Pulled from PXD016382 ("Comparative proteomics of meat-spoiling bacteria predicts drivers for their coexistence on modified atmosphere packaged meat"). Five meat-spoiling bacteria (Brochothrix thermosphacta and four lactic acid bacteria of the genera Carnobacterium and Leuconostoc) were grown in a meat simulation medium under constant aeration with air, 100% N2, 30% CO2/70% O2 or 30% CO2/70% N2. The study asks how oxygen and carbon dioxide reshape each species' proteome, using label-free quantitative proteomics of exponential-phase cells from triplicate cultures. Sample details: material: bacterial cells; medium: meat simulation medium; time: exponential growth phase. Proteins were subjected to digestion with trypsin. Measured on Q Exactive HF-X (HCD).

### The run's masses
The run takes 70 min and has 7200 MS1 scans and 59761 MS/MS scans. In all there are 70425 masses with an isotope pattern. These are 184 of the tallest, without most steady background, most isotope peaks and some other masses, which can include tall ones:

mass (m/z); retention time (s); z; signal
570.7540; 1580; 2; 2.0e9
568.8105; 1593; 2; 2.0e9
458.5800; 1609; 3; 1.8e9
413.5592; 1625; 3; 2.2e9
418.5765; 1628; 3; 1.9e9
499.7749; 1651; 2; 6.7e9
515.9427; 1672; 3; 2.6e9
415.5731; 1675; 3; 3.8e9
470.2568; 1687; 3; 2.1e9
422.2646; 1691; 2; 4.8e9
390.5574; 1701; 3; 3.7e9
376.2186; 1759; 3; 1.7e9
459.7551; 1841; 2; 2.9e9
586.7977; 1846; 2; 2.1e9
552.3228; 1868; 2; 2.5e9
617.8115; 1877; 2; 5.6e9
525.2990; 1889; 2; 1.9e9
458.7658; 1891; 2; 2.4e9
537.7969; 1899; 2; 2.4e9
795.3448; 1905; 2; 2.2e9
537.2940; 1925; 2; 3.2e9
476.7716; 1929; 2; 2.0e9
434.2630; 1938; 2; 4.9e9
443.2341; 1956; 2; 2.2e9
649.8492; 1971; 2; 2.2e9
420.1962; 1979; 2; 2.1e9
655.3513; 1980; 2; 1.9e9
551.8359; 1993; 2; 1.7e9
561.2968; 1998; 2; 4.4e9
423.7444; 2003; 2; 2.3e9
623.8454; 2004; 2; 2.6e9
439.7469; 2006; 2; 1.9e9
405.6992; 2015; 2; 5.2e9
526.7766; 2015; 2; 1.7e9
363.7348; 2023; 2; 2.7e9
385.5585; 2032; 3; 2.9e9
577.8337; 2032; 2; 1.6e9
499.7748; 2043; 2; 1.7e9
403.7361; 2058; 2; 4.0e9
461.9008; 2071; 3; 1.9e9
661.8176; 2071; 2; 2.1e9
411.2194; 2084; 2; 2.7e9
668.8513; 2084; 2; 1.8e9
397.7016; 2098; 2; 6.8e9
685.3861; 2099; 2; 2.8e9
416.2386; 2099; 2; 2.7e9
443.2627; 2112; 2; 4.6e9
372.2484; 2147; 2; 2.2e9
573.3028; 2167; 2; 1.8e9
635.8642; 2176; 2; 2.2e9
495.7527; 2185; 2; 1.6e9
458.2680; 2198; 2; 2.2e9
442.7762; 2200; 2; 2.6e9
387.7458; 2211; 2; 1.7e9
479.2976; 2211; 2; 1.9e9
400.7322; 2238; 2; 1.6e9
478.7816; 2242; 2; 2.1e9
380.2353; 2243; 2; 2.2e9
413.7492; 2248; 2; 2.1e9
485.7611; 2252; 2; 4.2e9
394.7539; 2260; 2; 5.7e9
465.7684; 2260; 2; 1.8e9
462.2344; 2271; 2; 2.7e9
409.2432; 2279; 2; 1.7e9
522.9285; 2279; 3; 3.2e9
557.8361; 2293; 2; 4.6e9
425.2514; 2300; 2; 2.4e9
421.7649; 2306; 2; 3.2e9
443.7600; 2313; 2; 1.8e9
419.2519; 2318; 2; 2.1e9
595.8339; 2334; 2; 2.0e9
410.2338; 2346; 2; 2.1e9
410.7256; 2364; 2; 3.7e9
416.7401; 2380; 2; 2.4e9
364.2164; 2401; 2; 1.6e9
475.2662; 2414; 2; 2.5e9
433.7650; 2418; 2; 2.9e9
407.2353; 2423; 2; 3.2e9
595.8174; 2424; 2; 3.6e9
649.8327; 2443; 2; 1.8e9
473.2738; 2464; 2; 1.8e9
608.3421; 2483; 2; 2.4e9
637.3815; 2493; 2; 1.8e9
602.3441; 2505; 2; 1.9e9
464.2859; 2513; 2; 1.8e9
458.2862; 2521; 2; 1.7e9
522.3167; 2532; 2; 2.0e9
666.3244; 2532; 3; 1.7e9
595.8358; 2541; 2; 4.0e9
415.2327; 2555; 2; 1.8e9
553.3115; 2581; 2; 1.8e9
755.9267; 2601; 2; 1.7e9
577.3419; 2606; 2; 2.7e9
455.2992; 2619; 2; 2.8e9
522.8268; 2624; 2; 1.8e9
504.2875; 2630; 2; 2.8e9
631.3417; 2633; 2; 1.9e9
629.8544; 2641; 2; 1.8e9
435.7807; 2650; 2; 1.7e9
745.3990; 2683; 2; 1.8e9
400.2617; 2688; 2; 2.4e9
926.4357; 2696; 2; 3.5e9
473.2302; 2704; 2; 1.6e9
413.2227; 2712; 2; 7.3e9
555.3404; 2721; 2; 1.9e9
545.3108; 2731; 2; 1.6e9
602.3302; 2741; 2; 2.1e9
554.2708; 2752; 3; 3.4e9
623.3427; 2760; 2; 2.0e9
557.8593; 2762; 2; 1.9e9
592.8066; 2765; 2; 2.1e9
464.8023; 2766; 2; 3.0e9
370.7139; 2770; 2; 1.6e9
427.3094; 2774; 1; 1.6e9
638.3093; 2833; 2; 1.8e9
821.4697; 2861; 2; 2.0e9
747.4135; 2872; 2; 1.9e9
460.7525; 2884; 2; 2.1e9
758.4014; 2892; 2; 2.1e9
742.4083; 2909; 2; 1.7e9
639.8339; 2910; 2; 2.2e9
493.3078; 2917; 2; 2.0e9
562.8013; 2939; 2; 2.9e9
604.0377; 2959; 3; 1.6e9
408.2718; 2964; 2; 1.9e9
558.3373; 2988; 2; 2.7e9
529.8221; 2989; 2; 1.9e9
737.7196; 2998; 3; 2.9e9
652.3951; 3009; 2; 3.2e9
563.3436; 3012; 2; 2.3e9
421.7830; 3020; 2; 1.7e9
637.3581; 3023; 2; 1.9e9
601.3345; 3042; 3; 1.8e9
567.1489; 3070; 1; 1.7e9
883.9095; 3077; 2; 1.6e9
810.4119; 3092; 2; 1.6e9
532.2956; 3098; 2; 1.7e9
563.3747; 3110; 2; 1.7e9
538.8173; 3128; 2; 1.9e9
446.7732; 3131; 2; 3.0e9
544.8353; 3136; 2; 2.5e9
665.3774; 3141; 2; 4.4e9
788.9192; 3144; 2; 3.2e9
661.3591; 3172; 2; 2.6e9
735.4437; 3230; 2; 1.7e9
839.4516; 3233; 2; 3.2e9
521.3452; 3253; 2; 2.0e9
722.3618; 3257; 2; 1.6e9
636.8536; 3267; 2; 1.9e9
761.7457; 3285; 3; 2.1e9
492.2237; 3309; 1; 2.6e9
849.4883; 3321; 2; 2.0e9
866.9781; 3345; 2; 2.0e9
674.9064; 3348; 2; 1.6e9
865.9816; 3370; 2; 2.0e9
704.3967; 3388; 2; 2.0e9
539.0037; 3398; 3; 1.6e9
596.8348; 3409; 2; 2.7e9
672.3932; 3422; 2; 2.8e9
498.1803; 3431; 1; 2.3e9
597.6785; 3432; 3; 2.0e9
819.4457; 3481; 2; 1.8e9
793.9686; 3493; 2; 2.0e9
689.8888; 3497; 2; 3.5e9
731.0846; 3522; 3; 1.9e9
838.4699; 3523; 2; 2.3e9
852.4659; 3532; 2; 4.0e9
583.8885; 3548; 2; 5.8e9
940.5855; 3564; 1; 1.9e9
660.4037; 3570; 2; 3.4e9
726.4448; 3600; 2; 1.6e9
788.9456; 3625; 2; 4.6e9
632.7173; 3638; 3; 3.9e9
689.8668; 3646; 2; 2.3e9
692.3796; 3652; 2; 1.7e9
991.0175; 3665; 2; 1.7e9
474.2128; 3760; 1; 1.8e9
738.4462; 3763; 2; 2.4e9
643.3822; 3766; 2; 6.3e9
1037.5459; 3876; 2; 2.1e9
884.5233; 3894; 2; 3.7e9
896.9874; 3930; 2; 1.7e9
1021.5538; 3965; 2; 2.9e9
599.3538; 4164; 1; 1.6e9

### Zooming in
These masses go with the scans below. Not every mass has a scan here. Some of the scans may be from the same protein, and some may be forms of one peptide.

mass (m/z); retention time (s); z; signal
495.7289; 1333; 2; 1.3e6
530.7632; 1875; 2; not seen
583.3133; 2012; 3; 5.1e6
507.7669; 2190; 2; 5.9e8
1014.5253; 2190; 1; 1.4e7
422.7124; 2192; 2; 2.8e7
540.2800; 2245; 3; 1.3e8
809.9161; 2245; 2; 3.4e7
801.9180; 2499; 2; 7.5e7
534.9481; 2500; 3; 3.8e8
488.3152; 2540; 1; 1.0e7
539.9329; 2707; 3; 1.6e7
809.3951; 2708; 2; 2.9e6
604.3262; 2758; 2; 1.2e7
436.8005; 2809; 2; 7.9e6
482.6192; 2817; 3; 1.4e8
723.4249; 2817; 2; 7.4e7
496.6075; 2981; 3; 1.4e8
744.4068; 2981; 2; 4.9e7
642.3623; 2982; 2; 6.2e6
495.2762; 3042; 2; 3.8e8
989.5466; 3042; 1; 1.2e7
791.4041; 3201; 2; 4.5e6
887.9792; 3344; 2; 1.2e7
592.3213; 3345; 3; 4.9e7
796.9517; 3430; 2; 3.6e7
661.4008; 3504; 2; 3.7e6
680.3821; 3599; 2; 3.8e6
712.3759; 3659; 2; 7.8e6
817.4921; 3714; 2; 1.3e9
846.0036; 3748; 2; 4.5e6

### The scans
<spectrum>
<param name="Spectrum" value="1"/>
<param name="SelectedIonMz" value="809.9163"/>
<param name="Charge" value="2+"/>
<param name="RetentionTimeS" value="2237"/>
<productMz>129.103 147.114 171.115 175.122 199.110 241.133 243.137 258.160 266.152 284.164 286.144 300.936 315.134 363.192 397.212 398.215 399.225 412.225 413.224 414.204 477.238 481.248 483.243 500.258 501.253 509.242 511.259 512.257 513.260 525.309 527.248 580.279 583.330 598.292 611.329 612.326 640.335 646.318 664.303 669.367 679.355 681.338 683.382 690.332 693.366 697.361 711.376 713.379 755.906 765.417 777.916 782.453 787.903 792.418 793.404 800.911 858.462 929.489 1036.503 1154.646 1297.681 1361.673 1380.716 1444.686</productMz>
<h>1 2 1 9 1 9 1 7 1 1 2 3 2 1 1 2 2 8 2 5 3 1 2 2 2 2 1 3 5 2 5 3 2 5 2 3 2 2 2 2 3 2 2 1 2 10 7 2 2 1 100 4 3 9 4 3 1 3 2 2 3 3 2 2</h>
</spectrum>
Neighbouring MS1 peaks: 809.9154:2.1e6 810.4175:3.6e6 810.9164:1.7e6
Matches:
* TRPVEFQAPGVM[Oxidation]DR (90%)
Protein: ATP synthase subunit alpha (atpA, A0A1D2K0N9)
Assigned peaks: 777.916 [precursor-CH4SO^2], 175.122 [y1], 241.133 [b2-NH3], 258.160 [b2], 800.911 [precursor-H2O^2], 1361.673 [y12], 929.489 [b8], 1297.681 [y12-CH4SO], 583.330 [b5], 681.338 [y12^2], 713.379 [b6-NH3], 1380.716 [b13-CH4SO], 1036.503 [y9], 690.332 [y6], 858.462 [b7]

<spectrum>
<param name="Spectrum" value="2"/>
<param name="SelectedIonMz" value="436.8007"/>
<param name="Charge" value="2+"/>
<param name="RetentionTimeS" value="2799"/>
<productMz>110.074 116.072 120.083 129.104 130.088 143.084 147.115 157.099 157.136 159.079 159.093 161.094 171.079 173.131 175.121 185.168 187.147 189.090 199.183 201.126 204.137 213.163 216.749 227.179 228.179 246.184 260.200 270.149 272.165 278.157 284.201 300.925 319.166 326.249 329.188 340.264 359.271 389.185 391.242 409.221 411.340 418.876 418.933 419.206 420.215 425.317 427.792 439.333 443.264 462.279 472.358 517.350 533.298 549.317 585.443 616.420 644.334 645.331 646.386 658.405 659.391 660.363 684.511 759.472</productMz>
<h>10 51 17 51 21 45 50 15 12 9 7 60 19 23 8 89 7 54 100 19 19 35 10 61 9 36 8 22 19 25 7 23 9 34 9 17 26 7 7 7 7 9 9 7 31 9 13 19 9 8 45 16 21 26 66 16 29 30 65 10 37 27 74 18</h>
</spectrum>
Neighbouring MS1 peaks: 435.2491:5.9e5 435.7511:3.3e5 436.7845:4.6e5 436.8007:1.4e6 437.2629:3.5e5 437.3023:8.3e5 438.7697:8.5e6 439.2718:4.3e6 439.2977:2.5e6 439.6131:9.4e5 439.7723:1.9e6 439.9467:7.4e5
Matches:
* STVILIVK (99%)
Protein: DUF2507 domain-containing protein (BTBSAS_100017, A0A1D2LT86)
Assigned peaks: 684.511 [y6], 585.443 [y5], 161.094 [a2], 189.090 [b2], 129.104 [y1-H2O], 147.115 [y1], 472.358 [y4], 246.184 [y2], 326.249 [internal VIL], 359.271 [y3], 270.149 [b3-H2O], 130.088 [y1-NH3], 171.079 [b2-H2O], 439.333 [internal VILI], 427.792 [precursor-H2O^2]
Probably co-isolated: LLLITDGK, 2+, precursor 436.78. Ions: 204.137 [y2], 227.179 [b2], 319.166 [y3], 340.264 [b3], 420.215 [y4], 533.298 [y5], 646.386 [y6], 759.472 [y7]

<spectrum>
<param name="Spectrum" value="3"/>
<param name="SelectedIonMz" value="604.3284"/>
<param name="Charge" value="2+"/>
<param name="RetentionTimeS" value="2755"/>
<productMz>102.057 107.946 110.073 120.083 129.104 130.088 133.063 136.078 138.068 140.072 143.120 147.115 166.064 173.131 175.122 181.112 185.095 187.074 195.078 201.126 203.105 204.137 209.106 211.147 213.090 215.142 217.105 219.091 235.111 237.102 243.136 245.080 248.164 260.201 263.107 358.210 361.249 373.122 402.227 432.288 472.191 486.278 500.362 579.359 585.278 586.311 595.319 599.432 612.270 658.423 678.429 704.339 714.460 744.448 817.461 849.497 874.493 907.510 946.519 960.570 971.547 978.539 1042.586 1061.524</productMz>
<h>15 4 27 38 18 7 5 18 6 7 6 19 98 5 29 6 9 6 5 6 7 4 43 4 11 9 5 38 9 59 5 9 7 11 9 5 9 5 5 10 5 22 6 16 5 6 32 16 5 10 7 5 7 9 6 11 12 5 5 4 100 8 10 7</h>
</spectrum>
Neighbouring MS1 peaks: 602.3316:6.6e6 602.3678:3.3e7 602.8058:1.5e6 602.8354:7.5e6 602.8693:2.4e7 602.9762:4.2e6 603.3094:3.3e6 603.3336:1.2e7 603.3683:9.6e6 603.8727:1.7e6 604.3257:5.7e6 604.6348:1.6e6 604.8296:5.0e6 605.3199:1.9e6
Matches:
* QTEGNVFATLK (99%)
Protein: 6-phospho-beta-glucosidase (CKN69_05230, A0A7Z8CZN6, Carnobacterium divergens)
Assigned peaks: 120.083 [imm. F], 595.319 [precursor-H2O^2], 147.115 [y1], 129.104 [y1-H2O], 579.359 [y5], 102.057 [imm. E], 213.090 [b2-NH3], 260.201 [y2], 849.497 [y8], 432.288 [y4], 361.249 [y3], 978.539 [y9], 678.429 [y6], 130.088 [y1-NH3], 612.270 [b6-NH3]

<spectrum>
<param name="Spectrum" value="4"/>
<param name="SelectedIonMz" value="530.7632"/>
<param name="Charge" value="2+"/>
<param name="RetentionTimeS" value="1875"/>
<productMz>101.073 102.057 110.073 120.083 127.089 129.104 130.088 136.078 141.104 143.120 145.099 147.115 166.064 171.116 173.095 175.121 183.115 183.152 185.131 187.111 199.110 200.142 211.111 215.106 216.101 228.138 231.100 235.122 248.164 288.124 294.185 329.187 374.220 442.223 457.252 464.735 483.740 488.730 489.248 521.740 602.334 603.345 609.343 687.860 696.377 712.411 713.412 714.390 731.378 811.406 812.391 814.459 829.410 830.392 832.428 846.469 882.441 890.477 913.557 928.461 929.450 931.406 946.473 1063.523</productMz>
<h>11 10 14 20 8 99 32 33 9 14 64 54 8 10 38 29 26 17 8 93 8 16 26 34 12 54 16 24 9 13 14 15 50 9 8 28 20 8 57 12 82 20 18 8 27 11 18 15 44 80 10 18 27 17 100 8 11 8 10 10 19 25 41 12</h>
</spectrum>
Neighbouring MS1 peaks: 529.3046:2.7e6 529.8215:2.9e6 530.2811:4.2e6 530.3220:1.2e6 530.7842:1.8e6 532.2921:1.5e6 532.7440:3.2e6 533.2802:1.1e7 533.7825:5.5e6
Matches:
* KTEEDYFK as its M+1 isotope (50%)
* MVNLPEDDK (5%)
Protein: LacI family transcriptional regulator (BTBSAS_80015, A0A1D2KH80), if the peptide is right
Assigned peaks for the leading candidate: 147.115 [y1], 136.078 [imm. Y], 130.088 [y1-NH3], 931.406 [y7], 120.083 [imm. F], 294.185 [y2], 521.740 [precursor-NH3^2], 457.252 [y3]

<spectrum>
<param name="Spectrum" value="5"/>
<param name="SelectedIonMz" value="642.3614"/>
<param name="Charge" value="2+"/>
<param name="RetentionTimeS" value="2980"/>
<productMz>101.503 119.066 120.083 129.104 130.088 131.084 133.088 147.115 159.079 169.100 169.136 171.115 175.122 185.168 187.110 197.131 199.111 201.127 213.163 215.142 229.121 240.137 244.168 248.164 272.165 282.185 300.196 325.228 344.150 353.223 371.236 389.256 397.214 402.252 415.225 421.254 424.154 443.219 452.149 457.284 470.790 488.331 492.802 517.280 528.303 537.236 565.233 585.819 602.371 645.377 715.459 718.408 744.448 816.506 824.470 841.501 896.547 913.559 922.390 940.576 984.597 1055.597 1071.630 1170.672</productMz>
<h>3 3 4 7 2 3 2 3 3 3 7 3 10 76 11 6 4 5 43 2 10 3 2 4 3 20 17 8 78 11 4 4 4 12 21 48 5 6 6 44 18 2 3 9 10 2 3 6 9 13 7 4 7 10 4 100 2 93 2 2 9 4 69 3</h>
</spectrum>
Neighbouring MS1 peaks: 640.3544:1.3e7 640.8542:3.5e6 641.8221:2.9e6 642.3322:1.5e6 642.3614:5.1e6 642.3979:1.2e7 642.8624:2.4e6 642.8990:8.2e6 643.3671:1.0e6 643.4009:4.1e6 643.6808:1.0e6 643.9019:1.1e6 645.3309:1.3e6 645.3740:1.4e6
Matches:
* LDDVPVKDINR (99%)
Protein: ATP synthase subunit alpha (atpA, A0A1D2K0N9)
Assigned peaks: 841.501 [y7], 344.150 [b3], 421.254 [y7^2], 415.225 [a4], 470.790 [y8^2], 645.377 [y5], 402.252 [y3], 175.122 [y1], 229.121 [b2], 528.303 [y9^2], 517.280 [y4], 325.228 [internal PVK], 744.448 [y6], 585.819 [y10^2], 443.219 [b4], 201.127 [a2], 1055.597 [y9], 824.470 [y7-NH3], 940.576 [y8]

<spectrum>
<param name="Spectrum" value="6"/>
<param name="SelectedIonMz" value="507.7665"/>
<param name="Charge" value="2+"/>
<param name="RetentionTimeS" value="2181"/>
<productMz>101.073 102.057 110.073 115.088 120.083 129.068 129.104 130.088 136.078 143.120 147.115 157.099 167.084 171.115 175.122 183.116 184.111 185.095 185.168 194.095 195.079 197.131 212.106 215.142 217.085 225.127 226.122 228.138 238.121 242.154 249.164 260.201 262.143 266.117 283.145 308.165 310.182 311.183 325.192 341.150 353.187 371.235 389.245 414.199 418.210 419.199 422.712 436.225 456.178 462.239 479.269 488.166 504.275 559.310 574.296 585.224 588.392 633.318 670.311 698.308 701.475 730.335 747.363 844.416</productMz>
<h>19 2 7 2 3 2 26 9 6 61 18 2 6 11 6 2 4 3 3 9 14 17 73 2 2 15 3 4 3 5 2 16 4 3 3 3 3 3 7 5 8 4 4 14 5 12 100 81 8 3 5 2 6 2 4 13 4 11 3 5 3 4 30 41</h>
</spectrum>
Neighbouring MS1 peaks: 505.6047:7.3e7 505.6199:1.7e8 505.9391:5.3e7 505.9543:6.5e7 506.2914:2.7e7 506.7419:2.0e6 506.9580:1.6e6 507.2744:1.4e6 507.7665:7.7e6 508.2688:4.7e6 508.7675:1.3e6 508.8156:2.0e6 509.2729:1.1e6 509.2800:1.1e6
Matches:
* GLPNEDELK (99%)
Protein: ATP synthase subunit alpha (atpA, A0A1D2K0N9)
Assigned peaks: 422.712 [y7^2], 212.106 [internal PN], 143.120 [a2], 844.416 [y7], 747.363 [y6], 129.104 [y1-H2O], 147.115 [y1], 260.201 [y2], 414.199 [y7-NH3^2], 585.224 [internal PNEDE], 633.318 [y5], 171.115 [b2], 130.088 [y1-NH3], 456.178 [internal PNED], 325.192 [internal LPN], 504.275 [y4], 341.150 [internal PNE], 698.308 [internal PNEDEL], 389.245 [y3], 730.335 [y6-NH3], 184.111 [internal PN-CO], 371.235 [y3-H2O], 488.166 [internal NEDE], 102.057 [imm. E]

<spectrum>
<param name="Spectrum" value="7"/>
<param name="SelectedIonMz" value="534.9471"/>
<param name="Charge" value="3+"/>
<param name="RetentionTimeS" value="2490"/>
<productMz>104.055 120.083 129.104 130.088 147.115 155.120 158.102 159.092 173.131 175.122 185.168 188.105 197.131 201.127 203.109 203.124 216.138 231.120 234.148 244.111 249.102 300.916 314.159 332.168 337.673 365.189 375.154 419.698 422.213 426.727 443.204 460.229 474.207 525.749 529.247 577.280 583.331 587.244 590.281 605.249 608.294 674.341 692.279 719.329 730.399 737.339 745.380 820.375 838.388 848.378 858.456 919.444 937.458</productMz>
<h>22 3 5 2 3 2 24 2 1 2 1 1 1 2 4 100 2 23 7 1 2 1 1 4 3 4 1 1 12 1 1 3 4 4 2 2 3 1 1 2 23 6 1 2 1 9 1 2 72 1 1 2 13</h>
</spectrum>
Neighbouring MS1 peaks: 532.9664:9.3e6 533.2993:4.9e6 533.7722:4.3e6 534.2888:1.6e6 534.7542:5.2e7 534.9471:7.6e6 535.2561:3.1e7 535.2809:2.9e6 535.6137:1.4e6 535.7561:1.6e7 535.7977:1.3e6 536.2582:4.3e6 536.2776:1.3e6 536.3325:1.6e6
Against scan 1, this peptide measures about 16.00 Da lighter. Recurring here: scan 1's b5, b7 and y1. Shifted by that mass: that scan's y6 to 674.341.
Matches:
* TRPVEFQAPGVMDR (90%)
Protein: ATP synthase subunit alpha (atpA, A0A1D2K0N9)
Assigned peaks: 104.055 [imm. M], 674.341 [y6], 120.083 [imm. F], 337.673 [y6^2], 583.331 [b5], 577.280 [y5], 175.122 [y1], 730.399 [b6], 745.380 [y7], 858.456 [b7]
Probably co-isolated: MVTEWGMSK, 2+, precursor 534.75. Ions: 147.115 [y1], 231.120 [b2], 234.148 [y2], 332.168 [b3], 365.189 [y3], 422.213 [y4], 608.294 [y5], 737.339 [y6], 838.388 [y7], 937.458 [y8]

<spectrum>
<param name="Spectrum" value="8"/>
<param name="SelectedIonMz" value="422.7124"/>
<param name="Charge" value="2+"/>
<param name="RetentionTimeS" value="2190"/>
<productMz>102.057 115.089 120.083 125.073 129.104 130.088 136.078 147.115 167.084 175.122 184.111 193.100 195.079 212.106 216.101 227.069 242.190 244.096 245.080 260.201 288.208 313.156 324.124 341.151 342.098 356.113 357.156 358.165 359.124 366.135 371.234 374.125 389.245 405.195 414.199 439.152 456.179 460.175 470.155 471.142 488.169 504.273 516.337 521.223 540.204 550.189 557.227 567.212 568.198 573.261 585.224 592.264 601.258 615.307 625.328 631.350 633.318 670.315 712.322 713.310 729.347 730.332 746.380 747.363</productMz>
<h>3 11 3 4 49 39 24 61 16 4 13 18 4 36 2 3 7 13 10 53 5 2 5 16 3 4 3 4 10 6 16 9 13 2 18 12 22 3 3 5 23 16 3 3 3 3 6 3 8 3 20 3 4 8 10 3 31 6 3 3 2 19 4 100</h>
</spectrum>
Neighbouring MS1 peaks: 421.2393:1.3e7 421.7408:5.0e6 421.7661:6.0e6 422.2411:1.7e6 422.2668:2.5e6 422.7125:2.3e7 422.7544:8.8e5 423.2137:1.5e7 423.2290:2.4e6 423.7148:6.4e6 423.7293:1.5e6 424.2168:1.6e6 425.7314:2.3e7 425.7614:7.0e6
Relative to scan 6, the neutral mass is about 170.11 Da lighter. The two peak together, so the shorter may have broken off the longer in the ion source. Recurring here: that scan's y1, y2, y3, y4, y5 and y6.
Matches:
* PNEDELK (99%)
Protein: ATP synthase subunit alpha (atpA, A0A1D2K0N9)
Assigned peaks: 747.363 [y6], 147.115 [y1], 260.201 [y2], 129.104 [y1-H2O], 130.088 [y1-NH3], 212.106 [b2], 633.318 [y5], 488.169 [internal NEDE], 456.179 [b4], 585.224 [b5], 730.332 [y6-NH3], 414.199 [precursor-NH3^2], 504.273 [y4], 341.151 [b3], 371.234 [y3-H2O], 244.096 [internal NE], 389.245 [y3], 184.111 [a2], 439.152 [b4-NH3], 245.080 [internal ED], 359.124 [internal NED], 374.125 [internal EDE], 615.307 [y5-H2O], 568.198 [b5-NH3], 242.190 [y2-H2O], 557.227 [a5], 324.124 [b3-NH3], 356.113 [internal EDE-H2O], 358.165 [internal DEL], 195.079 [b2-NH3], 102.057 [imm. E], 227.069 [internal ED-H2O], 567.212 [b5-H2O], 216.101 [internal NE-CO], 313.156 [a3], 729.347 [y6-H2O]

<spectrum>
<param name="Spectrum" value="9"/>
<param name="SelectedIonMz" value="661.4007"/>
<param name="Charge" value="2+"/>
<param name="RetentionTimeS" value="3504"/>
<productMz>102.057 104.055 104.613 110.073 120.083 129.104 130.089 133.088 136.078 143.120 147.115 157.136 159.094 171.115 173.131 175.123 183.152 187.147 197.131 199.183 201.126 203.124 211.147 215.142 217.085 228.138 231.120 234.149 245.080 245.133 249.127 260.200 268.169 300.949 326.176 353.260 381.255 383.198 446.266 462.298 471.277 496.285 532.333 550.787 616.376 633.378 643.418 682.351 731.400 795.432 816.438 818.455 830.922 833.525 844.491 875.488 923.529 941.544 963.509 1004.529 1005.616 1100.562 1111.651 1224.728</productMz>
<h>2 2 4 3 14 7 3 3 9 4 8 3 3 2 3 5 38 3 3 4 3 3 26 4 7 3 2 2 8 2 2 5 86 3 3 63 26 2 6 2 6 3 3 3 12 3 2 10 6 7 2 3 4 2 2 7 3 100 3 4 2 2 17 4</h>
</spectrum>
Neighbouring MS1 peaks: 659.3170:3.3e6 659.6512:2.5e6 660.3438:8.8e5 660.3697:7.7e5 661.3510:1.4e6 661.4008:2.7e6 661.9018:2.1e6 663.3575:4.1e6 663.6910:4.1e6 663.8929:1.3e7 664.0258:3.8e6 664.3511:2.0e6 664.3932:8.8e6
Matches:
* PLGIPIDGLGEIK (99%)
Protein: ATP synthase subunit alpha (atpA, A0A1D2K0N9)
Assigned peaks: 941.544 [y9], 268.169 [b3], 353.260 [a4], 183.152 [a2], 381.255 [b4], 211.147 [b2], 1111.651 [y11], 616.376 [y6], 147.115 [y1], 129.104 [y1-H2O], 731.400 [y7], 446.266 [y4], 471.277 [y9^2], 260.200 [y2], 1224.728 [y12], 143.120 [internal LG-CO], 130.089 [y1-NH3], 326.176 [internal PID], 228.138 [internal GLG], 496.285 [internal PIDGL], 923.529 [y9-H2O], 844.491 [y8], 102.057 [imm. E], 383.198 [internal PIDG], 171.115 [internal LG]

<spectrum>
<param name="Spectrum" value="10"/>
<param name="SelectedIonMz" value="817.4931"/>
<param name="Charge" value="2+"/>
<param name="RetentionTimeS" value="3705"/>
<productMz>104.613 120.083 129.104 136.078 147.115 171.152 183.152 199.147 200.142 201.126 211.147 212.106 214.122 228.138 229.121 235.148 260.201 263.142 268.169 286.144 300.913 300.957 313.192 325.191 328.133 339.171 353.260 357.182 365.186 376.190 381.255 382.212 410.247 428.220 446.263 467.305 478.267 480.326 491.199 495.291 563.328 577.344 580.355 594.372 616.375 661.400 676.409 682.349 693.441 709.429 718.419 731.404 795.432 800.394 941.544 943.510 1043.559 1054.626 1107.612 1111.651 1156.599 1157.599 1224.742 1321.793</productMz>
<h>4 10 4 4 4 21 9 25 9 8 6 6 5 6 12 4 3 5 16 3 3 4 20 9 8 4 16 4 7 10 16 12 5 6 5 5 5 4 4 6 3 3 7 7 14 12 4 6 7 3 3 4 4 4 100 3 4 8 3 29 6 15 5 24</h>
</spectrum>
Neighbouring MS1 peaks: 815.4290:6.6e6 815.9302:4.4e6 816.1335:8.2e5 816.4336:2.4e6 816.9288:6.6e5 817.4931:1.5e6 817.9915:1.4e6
Against scan 9, this peptide measures about 312.18 Da heavier. Recurring here: scan 9's y1, y2, y4, y6, y7, y9, y11 and y12. Shifted by that mass: that scan's b3 to 580.355 (b6 here), b4 to 693.441 (b7 here).
Matches:
* VVNPLGIPIDGLGEIK (99%)
Protein: ATP synthase subunit alpha (atpA, A0A1D2K0N9)
Assigned peaks: 941.544 [y9], 1111.651 [y11], 199.147 [b2], 1321.793 [y13], 171.152 [a2], 313.192 [b3], 381.255 [internal PLGI], 268.169 [internal PLG], 616.375 [y6], 382.212 [internal NPLG], 229.121 [internal ID], 661.400 [y13^2], 325.191 [internal NPL], 183.152 [internal PL-CO], 1054.626 [y10], 201.126 [internal ID-CO], 693.441 [b7], 580.355 [b6], 211.147 [internal PL], 228.138 [internal GLG], 212.106 [internal NP], 214.122 [internal VN], 1224.742 [y12], 446.263 [y4], 410.247 [b4], 731.404 [y7], 129.104 [y1-H2O], 147.115 [y1], 676.409 [b7-NH3], 357.182 [internal GLGE], 260.201 [y2], 563.328 [b6-NH3], 718.419 [y14^2], 286.144 [internal IDG]

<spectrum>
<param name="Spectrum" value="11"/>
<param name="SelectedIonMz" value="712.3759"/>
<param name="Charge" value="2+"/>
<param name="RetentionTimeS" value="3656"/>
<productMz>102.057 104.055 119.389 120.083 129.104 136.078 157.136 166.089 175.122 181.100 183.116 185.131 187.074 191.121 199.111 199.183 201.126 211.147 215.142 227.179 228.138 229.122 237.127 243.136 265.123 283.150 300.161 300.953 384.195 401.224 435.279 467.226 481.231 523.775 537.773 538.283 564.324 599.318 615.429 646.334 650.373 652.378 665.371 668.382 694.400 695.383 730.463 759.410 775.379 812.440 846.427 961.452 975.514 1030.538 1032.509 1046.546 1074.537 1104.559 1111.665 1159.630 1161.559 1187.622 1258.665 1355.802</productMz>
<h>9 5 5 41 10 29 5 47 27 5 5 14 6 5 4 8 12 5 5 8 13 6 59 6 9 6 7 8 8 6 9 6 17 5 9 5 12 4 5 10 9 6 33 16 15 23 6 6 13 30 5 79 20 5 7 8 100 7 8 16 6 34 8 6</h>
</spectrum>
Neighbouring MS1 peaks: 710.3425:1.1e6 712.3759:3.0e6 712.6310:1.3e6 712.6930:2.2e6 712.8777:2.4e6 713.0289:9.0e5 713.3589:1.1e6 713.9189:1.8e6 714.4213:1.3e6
Matches:
* DINRFEGELIAF (99%)
Protein: ATP synthase subunit alpha (atpA, A0A1D2K0N9)
Assigned peaks: 1074.537 [b9], 961.452 [b8], 237.127 [y2], 166.089 [y1], 120.083 [imm. F], 1187.622 [b10], 481.231 [b8^2], 1159.630 [a10], 185.131 [internal IA], 228.138 [internal IN], 775.379 [b6], 201.126 [a2], 646.334 [b5], 537.773 [b9^2], 102.057 [imm. E], 1046.546 [a9], 227.179 [internal LI], 199.183 [internal LI-CO], 1258.665 [b11], 300.161 [internal GEL], 187.074 [internal EG], 243.136 [internal EL], 229.122 [b2], 157.136 [internal IA-CO], 215.142 [internal EL-CO]

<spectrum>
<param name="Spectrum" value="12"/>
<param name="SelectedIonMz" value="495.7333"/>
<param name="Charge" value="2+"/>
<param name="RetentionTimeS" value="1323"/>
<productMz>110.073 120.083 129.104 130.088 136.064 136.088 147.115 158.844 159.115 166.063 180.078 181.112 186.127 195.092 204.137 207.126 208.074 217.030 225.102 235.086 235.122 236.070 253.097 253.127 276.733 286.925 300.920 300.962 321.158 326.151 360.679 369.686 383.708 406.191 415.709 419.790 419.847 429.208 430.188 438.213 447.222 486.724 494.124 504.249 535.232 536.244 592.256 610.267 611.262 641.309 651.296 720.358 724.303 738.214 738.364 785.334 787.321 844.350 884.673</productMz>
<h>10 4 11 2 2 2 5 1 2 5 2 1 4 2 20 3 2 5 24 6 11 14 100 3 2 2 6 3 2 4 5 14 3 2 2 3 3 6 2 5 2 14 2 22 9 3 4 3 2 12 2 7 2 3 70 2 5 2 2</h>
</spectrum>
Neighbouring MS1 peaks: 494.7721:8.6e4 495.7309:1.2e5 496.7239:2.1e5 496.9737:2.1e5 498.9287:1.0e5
Matches: unassigned

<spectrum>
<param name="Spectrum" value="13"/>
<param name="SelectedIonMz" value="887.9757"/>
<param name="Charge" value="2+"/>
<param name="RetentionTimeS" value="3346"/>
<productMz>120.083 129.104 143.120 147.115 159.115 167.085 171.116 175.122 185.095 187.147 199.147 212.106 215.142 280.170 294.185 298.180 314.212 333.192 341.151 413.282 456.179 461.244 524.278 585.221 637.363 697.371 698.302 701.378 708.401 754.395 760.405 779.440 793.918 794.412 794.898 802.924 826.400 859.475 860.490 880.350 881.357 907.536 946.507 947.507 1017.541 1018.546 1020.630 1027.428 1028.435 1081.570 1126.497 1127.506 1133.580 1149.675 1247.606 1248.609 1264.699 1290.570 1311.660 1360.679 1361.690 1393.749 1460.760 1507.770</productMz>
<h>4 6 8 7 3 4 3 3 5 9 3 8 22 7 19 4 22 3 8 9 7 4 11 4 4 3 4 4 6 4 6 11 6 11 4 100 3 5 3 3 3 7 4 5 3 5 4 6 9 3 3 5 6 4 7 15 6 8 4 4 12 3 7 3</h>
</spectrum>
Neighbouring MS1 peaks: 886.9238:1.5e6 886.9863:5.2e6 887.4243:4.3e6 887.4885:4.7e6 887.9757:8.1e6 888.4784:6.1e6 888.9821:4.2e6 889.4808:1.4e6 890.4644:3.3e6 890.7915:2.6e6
Against scan 6, the neutral mass is about 760.42 Da heavier. Shared peaks include scan 6's b2 and y1. Shifted by that mass: that scan's y2 to 1020.630 (y9 here), y3 to 1149.675 (y10 here), y4 to 1264.699 (y11 here), y5 to 1393.749 (y12 here), y6 to 1507.770 (y13 here).
Matches:
* GLPNEDELKAAITEFK (99%)
Protein: ATP synthase subunit alpha (atpA, A0A1D2K0N9)
Assigned peaks: 802.924 [y14^2], 294.185 [y2], 794.412 [y14-NH3^2], 779.440 [y7], 524.278 [y4], 143.120 [a2], 212.106 [internal PN], 341.151 [internal PNE], 147.115 [y1], 907.536 [y8], 456.179 [internal PNED], 129.104 [y1-H2O], 708.401 [y6], 1264.699 [y11], 793.918 [y14-H2O^2], 754.395 [y13^2], 1020.630 [y9], 585.221 [internal PNEDE], 120.083 [imm. F], 637.363 [y5], 1149.675 [y10], 171.116 [b2], 1393.749 [y12], 1507.770 [y13], 697.371 [y12^2]
Probably co-isolated: TLVVIDDASVNAEISAR, 2+, precursor 886.98. Ions: 175.122 [y1], 215.142 [b2], 314.212 [b3], 333.192 [y3], 413.282 [b4], 760.405 [y7], 859.475 [y8], 946.507 [y9], 1017.541 [y10], 1247.606 [y12], 1360.679 [y13]

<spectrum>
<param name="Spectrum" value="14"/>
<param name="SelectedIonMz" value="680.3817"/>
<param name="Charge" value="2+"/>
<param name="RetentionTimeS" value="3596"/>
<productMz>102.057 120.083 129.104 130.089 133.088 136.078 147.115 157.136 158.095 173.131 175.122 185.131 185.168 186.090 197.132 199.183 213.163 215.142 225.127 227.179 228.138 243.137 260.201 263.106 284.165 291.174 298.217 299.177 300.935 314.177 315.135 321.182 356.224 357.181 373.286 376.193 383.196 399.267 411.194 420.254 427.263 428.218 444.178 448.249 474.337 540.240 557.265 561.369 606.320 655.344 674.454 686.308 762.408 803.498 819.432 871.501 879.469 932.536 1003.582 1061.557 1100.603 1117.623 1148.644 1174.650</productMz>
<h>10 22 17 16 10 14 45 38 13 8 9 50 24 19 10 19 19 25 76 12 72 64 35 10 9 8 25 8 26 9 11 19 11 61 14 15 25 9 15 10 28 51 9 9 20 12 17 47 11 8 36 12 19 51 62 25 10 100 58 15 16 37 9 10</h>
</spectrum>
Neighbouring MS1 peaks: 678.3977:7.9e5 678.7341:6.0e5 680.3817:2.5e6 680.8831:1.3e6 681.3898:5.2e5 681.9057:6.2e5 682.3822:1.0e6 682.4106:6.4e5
Matches:
* [Acetyl]-SINAEEISTIIK (99%)
Protein: ATP synthase subunit alpha (atpA, A0A1D2K0N9)
Assigned peaks: 932.536 [y8], 225.127 [b2-H2O], 228.138 [internal IN], 243.137 [b2], 357.181 [b3], 1003.582 [y9], 803.498 [y7], 428.218 [b4], 561.369 [y5], 147.115 [y1], 1117.623 [y10], 674.454 [y6], 260.201 [y2], 215.142 [a2], 474.337 [y4], 186.090 [internal NA], 199.183 [internal II-CO], 129.104 [y1-H2O], 557.265 [b5], 130.089 [y1-NH3], 1100.603 [y10-NH3], 411.194 [b4-NH3], 373.286 [y3], 158.095 [internal NA-CO], 540.240 [b5-NH3], 686.308 [b6], 227.179 [internal II], 315.135 [internal NAE], 102.057 [a1], 444.178 [internal NAEE], 299.177 [internal INA]

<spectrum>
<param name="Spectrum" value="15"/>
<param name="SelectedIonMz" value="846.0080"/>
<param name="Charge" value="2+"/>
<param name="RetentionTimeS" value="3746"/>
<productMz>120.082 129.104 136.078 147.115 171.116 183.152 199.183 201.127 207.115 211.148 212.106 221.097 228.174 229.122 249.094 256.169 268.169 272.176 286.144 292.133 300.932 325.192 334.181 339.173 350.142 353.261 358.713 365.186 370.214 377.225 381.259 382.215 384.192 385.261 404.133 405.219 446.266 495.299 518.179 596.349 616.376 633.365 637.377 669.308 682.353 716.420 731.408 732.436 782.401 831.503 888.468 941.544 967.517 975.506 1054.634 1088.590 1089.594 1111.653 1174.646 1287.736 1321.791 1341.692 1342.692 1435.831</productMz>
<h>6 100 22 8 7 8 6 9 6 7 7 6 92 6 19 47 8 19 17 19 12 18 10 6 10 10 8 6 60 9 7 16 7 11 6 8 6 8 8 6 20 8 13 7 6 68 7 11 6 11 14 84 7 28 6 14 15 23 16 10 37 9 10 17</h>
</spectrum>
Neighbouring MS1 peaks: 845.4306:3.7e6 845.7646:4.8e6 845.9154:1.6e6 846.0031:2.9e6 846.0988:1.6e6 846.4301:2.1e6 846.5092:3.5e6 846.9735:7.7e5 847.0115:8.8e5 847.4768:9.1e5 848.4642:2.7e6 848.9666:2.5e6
Compared with scan 10, the neutral mass is about 57.03 Da heavier. The peaks in common include that scan's y1, y4, y6, y7, y9, y10, y11 and y13. Moved by the same mass: that scan's b2 to 256.169, b3 to 370.214, b6 to 637.377.
Matches:
* [Carbamidomethyl]-VVNPLGIPIDGLGEIK (75%)
Protein: ATP synthase subunit alpha (atpA, A0A1D2K0N9), if the peptide is right
Assigned peaks: 129.104 [a1], 228.174 [a2], 941.544 [y9], 370.214 [b3], 256.169 [b2], 1321.791 [y13], 1111.653 [y11], 616.376 [y6], 325.192 [internal NPL], 286.144 [internal IDG], 1435.831 [y14], 382.215 [internal NPLG], 637.377 [b6], 201.127 [internal ID-CO], 147.115 [y1], 268.169 [internal PLG], 183.152 [internal PL-CO], 731.408 [y7], 211.148 [internal PL], 171.116 [internal LG], 212.106 [internal NP], 1054.634 [y10], 229.122 [internal ID], 446.266 [y4]

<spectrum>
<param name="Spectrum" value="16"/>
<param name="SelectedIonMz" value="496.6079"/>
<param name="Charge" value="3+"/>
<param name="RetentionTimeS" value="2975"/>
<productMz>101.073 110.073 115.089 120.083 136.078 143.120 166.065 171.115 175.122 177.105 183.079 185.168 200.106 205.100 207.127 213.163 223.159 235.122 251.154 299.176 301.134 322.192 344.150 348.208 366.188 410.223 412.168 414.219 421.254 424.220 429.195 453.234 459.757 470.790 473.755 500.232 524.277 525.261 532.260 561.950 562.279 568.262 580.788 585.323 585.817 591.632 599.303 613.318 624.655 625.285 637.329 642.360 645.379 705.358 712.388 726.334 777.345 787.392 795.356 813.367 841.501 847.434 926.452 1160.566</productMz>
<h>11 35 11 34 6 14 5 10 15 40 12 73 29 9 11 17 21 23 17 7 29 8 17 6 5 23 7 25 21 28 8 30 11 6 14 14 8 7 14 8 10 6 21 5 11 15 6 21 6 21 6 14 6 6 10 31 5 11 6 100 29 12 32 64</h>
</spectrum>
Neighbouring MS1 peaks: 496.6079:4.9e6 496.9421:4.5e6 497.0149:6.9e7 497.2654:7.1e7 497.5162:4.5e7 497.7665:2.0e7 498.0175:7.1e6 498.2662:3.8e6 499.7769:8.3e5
Compared with scan 5, the neutral mass is about 204.09 Da heavier. The two peak together, so the shorter may have broken off the longer in the ion source. The peaks in common include that scan's y1, y5, y7, y7^2, y8^2 and y10^2.
Matches:
* GFLDDVPVKDINR (99%)
Protein: ATP synthase subunit alpha (atpA, A0A1D2K0N9)
Assigned peaks: 177.105 [a2], 120.083 [imm. F], 841.501 [y7], 421.254 [y7^2], 175.122 [y1], 642.360 [y11^2], 585.817 [y10^2], 205.100 [b2], 470.790 [y8^2], 645.379 [y5]
Probably co-isolated: IVAQYHIPHISTGDMFR, 4+, precursor 497.01. Ions: 213.163 [b2], 322.192 [y2], 453.234 [y3], 568.262 [y4], 625.285 [y5], 712.388 [b6], 726.334 [y6], 813.367 [y7], 926.452 [y8], 1160.566 [y10]

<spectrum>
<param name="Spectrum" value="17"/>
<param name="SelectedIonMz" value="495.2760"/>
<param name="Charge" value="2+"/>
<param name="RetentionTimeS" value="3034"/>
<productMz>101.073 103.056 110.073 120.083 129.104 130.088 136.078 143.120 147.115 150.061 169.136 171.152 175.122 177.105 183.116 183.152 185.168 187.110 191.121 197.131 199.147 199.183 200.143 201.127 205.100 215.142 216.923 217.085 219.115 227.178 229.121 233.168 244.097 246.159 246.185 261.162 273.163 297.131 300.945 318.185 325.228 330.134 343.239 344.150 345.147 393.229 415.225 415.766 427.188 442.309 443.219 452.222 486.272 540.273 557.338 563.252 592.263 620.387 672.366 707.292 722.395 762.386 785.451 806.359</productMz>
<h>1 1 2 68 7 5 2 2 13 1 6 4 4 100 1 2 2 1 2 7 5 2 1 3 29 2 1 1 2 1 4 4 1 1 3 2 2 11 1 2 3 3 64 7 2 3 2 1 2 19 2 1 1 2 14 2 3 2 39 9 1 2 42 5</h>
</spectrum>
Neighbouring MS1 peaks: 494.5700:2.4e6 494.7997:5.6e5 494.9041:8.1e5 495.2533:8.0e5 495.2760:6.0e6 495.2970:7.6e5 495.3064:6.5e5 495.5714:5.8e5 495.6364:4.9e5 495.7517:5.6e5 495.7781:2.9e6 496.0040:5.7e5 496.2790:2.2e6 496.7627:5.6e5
Compared with scan 16, this peptide measures about 498.26 Da lighter. Recurring here: that scan's b2. Moved by the same mass, divided by the ion's charge: scan 16's y5 to 147.115 (y1 here), y7 to 343.239 (y3 here), y11^2 to 393.229 (y7^2 here).
Matches:
* GFLDDVPVK (99%)
Protein: ATP synthase subunit alpha (atpA, A0A1D2K0N9)
Assigned peaks: 177.105 [a2], 120.083 [imm. F], 343.239 [y3], 785.451 [y7], 672.366 [y6], 205.100 [b2], 442.309 [y4], 557.338 [y5], 147.115 [y1], 197.131 [internal VP], 129.104 [y1-H2O], 344.150 [internal LDD], 169.136 [internal VP-CO], 130.088 [y1-NH3], 233.168 [internal FL-CO], 229.121 [internal LD], 246.185 [y2], 201.127 [internal LD-CO], 393.229 [y7^2], 325.228 [y3-H2O], 330.134 [internal DDV], 318.185 [b3], 261.162 [internal FL], 427.188 [internal DDVP], 443.219 [internal LDDV], 486.272 [precursor-H2O^2]

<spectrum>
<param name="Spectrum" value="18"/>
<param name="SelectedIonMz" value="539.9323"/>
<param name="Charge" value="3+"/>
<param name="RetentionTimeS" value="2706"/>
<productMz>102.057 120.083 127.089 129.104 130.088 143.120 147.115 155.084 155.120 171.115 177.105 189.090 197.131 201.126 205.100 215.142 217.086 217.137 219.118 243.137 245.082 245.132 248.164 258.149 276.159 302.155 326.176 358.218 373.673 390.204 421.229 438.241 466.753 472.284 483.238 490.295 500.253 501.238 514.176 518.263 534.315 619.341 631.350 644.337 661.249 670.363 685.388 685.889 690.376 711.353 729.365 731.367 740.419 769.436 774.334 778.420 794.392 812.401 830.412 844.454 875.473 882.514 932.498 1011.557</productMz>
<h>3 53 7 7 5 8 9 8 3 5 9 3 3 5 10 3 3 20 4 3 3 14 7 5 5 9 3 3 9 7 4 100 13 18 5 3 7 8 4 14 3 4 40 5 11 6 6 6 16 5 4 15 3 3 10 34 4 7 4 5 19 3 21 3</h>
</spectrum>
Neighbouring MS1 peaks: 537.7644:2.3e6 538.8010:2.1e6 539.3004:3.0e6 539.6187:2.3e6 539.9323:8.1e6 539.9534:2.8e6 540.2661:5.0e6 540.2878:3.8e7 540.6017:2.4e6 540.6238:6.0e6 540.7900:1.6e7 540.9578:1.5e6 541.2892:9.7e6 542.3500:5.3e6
Matches:
* DTC[Carbamidomethyl]HFILSGDPVEK (99%)
Protein: DUF2507 domain-containing protein (BTBSAS_100017, A0A1D2LT86)
Assigned peaks: 120.083 [imm. F], 472.284 [y4], 731.367 [y7], 661.249 [b5], 774.334 [b6], 147.115 [y1], 129.104 [y1-H2O], 844.454 [y8], 276.159 [y2], 130.088 [y1-NH3], 258.149 [y2-H2O], 644.337 [y6], 514.176 [b4], 102.057 [imm. E], 189.090 [a2], 326.176 [internal PVE], 217.086 [b2]
Probably co-isolated: FGPFLQNEK, 2+, precursor 540.29. Ions: 205.100 [b2], 302.155 [b3], 390.204 [y3], 518.263 [y4], 631.350 [y5], 778.420 [y6], 875.473 [y7], 932.498 [y8]

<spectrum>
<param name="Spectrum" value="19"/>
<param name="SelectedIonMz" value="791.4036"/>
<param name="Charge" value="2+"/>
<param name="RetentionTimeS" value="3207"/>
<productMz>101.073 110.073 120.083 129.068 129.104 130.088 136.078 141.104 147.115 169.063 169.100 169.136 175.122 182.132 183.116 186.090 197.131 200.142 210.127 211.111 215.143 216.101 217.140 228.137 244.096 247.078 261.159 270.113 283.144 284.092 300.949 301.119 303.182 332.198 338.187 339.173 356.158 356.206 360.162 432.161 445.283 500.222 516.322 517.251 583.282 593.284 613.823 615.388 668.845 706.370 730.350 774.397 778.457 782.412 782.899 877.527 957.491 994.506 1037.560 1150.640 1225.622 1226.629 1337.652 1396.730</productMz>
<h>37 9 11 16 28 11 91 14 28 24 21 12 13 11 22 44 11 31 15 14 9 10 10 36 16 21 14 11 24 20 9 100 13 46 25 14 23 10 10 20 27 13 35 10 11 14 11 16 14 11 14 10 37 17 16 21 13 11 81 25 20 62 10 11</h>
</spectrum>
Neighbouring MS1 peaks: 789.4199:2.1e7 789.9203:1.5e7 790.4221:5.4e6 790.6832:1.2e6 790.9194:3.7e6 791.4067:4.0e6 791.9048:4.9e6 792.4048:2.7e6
Matches:
* GQDMIC[Carbamidomethyl]VYVAIGQK (99%)
Protein: ATP synthase subunit alpha (atpA, A0A1D2K0N9)
Assigned peaks: 301.119 [b3], 136.078 [imm. Y], 1037.560 [y9], 332.198 [y3], 186.090 [b2], 778.457 [y7], 101.073 [imm. Q], 516.322 [y5], 147.115 [y1], 129.104 [y1-H2O], 445.283 [y4], 1150.640 [y10], 169.063 [b2-NH3], 877.527 [y8], 247.078 [internal DM], 284.092 [b3-NH3], 432.161 [b4], 244.096 [internal QD], 615.388 [y6], 130.088 [y1-NH3], 216.101 [internal QD-CO], 360.162 [internal DMI]

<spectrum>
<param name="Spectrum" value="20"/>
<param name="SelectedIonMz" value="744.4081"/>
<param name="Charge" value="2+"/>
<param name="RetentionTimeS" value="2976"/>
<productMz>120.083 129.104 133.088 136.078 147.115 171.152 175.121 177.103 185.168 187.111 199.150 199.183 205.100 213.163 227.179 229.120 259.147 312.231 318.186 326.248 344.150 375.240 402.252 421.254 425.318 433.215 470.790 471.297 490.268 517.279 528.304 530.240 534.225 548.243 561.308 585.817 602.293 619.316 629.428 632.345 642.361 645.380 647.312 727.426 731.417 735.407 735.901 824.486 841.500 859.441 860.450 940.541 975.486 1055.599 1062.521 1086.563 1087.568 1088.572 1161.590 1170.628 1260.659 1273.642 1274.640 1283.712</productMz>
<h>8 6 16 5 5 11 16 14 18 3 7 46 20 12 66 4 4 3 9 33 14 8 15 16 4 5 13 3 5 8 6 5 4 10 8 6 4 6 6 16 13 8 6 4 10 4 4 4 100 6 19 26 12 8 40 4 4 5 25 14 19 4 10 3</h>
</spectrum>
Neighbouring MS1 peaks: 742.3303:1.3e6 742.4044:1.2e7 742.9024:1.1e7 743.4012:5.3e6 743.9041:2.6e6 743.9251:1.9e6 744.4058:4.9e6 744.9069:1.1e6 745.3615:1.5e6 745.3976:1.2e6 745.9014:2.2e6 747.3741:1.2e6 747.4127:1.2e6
The same neutral mass as scan 16, in a different charge state and at about the same time. Recurring here: scan 16's b2, y1, y5, y7, y7^2, y8^2, y10^2 and y11^2.
Matches:
* GFLDDVPVKDINR (99%)
Protein: ATP synthase subunit alpha (atpA, A0A1D2K0N9)
Assigned peaks: 841.500 [y7], 205.100 [b2], 175.121 [y1], 421.254 [y7^2], 402.252 [y3], 1170.628 [y10], 177.103 [a2], 344.150 [internal LDD], 642.361 [y11^2], 470.790 [y8^2], 548.243 [b5], 318.186 [b3], 645.380 [y5], 517.279 [y4], 1055.599 [y9], 120.083 [imm. F], 585.817 [y10^2], 647.312 [b6], 528.304 [y9^2], 619.316 [a6], 433.215 [b4], 1088.572 [b10 2nd isotope], 229.120 [internal LD], 735.901 [precursor-NH3^2], 727.426 [y6-NH3], 1087.568 [b10 isotope], 735.407 [precursor-H2O^2], 1086.563 [b10], 1283.712 [y11]

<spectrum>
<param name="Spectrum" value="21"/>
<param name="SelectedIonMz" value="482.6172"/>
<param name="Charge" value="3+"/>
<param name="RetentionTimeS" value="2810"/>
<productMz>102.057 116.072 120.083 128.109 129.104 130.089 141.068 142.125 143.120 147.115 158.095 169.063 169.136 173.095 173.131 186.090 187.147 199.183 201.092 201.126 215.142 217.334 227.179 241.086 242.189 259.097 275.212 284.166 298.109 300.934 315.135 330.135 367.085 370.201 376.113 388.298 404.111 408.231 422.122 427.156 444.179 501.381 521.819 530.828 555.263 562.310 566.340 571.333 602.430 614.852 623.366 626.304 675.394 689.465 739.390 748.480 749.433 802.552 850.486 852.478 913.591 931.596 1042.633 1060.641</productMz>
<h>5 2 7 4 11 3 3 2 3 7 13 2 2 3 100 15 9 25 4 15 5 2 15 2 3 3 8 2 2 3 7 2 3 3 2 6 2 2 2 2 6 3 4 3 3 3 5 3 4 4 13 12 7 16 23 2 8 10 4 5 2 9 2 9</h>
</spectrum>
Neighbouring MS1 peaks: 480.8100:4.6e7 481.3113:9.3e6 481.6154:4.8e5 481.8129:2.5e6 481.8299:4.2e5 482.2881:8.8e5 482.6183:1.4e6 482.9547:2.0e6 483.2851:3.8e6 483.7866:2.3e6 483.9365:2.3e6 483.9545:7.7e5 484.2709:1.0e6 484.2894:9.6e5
Matches:
* SINAEEISTIIKK (99%)
Protein: ATP synthase subunit alpha (atpA, A0A1D2K0N9)
Assigned peaks: 173.131 [a2], 689.465 [y6], 201.126 [b2], 186.090 [internal NA], 623.366 [y11^2], 158.095 [internal NA-CO], 129.104 [y1-H2O], 802.552 [y7], 187.147 [internal TI-CO], 931.596 [y8], 1060.641 [y9], 275.212 [y2], 315.135 [internal NAE], 147.115 [y1], 444.179 [internal NAEE], 388.298 [y3], 102.057 [imm. E], 566.340 [y10^2], 215.142 [internal TI], 602.430 [y5], 614.852 [y11-NH3^2], 521.819 [y9-H2O^2], 201.092 [internal AE], 130.089 [y1-NH3], 259.097 [internal EE], 242.189 [internal IK], 501.381 [y4], 530.828 [y9^2], 173.095 [internal AE-CO], 330.135 [internal AEE], 913.591 [y8-H2O], 1042.633 [y9-H2O], 241.086 [internal EE-H2O]
Probably co-isolated: LLIAM[Oxidation]FNK, 2+, precursor 483.28. Ions: 227.179 [b2], 408.231 [y3], 555.263 [y4], 626.304 [y5], 739.390 [y6], 852.478 [y7]

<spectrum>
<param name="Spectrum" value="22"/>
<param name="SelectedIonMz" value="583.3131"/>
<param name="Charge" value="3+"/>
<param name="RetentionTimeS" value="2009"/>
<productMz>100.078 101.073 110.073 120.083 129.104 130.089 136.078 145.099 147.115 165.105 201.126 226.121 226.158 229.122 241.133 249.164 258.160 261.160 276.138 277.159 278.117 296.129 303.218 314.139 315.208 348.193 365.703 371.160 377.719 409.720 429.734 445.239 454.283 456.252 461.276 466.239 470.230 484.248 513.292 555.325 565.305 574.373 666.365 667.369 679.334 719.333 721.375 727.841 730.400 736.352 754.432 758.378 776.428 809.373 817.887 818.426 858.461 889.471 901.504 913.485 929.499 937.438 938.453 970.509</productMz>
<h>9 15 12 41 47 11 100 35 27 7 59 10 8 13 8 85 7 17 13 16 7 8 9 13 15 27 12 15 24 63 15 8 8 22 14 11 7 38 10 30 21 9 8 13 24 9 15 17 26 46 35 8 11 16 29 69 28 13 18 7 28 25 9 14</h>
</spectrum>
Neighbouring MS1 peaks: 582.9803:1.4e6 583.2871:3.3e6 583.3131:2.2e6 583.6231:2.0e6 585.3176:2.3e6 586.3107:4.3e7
Matches:
* TRPVEFQAPGVM[Oxidation]DRK as its M+1 isotope (98%)
Protein: ATP synthase subunit alpha (atpA, A0A1D2K0N9)
Assigned peaks: 818.426 [y7], 409.720 [y7^2], 129.104 [y1-H2O], 120.083 [imm. F], 754.432 [y7-CH4SO], 929.499 [b8], 858.461 [b7], 147.115 [y1], 730.400 [b6], 377.719 [y7-CH4SO^2], 456.252 [b8-H2O^2], 901.504 [a8], 721.375 [y6], 101.073 [imm. Q], 429.734 [b7^2], 889.471 [y8], 365.703 [b6^2], 130.089 [y1-NH3], 226.121 [internal APG], 303.218 [y2], 454.283 [b4], 445.239 [y8^2], 241.133 [b2-NH3], 258.160 [b2]

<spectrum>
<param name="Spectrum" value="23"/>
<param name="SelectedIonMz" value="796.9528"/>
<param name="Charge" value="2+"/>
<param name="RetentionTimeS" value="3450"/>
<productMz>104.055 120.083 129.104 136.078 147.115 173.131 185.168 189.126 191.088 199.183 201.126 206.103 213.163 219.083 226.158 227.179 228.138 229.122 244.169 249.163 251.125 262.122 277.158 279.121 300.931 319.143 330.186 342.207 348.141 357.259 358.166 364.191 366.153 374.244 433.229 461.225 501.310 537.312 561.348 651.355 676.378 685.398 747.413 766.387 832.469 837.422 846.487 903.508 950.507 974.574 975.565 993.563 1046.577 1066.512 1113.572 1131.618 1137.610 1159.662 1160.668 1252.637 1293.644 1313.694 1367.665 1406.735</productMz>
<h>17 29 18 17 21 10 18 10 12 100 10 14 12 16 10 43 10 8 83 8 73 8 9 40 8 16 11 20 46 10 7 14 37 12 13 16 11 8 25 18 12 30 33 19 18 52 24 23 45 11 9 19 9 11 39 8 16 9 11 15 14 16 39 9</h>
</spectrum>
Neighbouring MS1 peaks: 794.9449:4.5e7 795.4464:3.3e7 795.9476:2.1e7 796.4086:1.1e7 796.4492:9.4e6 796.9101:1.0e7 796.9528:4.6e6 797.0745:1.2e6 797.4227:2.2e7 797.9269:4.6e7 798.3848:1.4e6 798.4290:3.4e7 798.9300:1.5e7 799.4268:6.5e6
Matches: unknown

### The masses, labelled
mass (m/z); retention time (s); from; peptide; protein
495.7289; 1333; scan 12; not assigned; -
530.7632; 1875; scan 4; KTEEDYFK as its M+1 isotope (uncertain); LacI family transcriptional regulator (A0A1D2KH80), if the peptide is right
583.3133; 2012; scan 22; TRPVEFQAPGVM[Oxidation]DRK as its M+1 isotope; atpA
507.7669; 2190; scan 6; GLPNEDELK; atpA
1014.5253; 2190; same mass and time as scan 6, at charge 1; GLPNEDELK; atpA
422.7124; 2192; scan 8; PNEDELK; atpA
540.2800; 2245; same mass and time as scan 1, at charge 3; TRPVEFQAPGVM[Oxidation]DR; atpA
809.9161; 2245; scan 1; TRPVEFQAPGVM[Oxidation]DR; atpA
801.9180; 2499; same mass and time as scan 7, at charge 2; TRPVEFQAPGVMDR; atpA
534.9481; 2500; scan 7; TRPVEFQAPGVMDR; atpA
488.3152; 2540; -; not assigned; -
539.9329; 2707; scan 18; DTC[Carbamidomethyl]HFILSGDPVEK; DUF2507 domain-containing protein (A0A1D2LT86)
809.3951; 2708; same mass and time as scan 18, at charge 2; DTC[Carbamidomethyl]HFILSGDPVEK; DUF2507 domain-containing protein (A0A1D2LT86)
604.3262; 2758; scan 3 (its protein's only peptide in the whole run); QTEGNVFATLK; 6-phospho-beta-glucosidase (A0A7Z8CZN6) (rests on one peptide)
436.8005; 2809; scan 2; STVILIVK; DUF2507 domain-containing protein (A0A1D2LT86)
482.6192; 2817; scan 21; SINAEEISTIIKK; atpA
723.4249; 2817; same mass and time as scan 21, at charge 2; SINAEEISTIIKK; atpA
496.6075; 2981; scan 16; GFLDDVPVKDINR; atpA
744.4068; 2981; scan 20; GFLDDVPVKDINR; atpA
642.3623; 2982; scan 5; LDDVPVKDINR; atpA
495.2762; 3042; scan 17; GFLDDVPVK; atpA
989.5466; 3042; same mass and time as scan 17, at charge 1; GFLDDVPVK; atpA
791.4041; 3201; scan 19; GQDMIC[Carbamidomethyl]VYVAIGQK; atpA
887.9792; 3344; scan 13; GLPNEDELKAAITEFK; atpA
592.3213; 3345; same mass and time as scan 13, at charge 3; GLPNEDELKAAITEFK; atpA
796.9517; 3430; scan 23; not assigned; -
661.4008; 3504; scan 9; PLGIPIDGLGEIK; atpA
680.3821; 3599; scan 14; [Acetyl]-SINAEEISTIIK; atpA
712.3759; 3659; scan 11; DINRFEGELIAF; atpA
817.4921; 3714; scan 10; VVNPLGIPIDGLGEIK; atpA
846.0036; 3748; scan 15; [Carbamidomethyl]-VVNPLGIPIDGLGEIK (uncertain); atpA, if the peptide is right

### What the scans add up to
- Scans 1, 5, 6, 7, 8, 9, 10, 11, 13, 14, 16, 17, 19, 20, 21 and 22: 14 peptides of ATP synthase subunit alpha (atpA, A0A1D2K0N9). These scans cover residues 2-14, 107-122, 126-140, 188-201, 443-463 and 480-495 of its 503 residues. Scan 15 may belong here too.
- Scans 2 and 18: 2 peptides of DUF2507 domain-containing protein (BTBSAS_100017, A0A1D2LT86). These scans cover residues 73-86 and 126-133 of its 155 residues.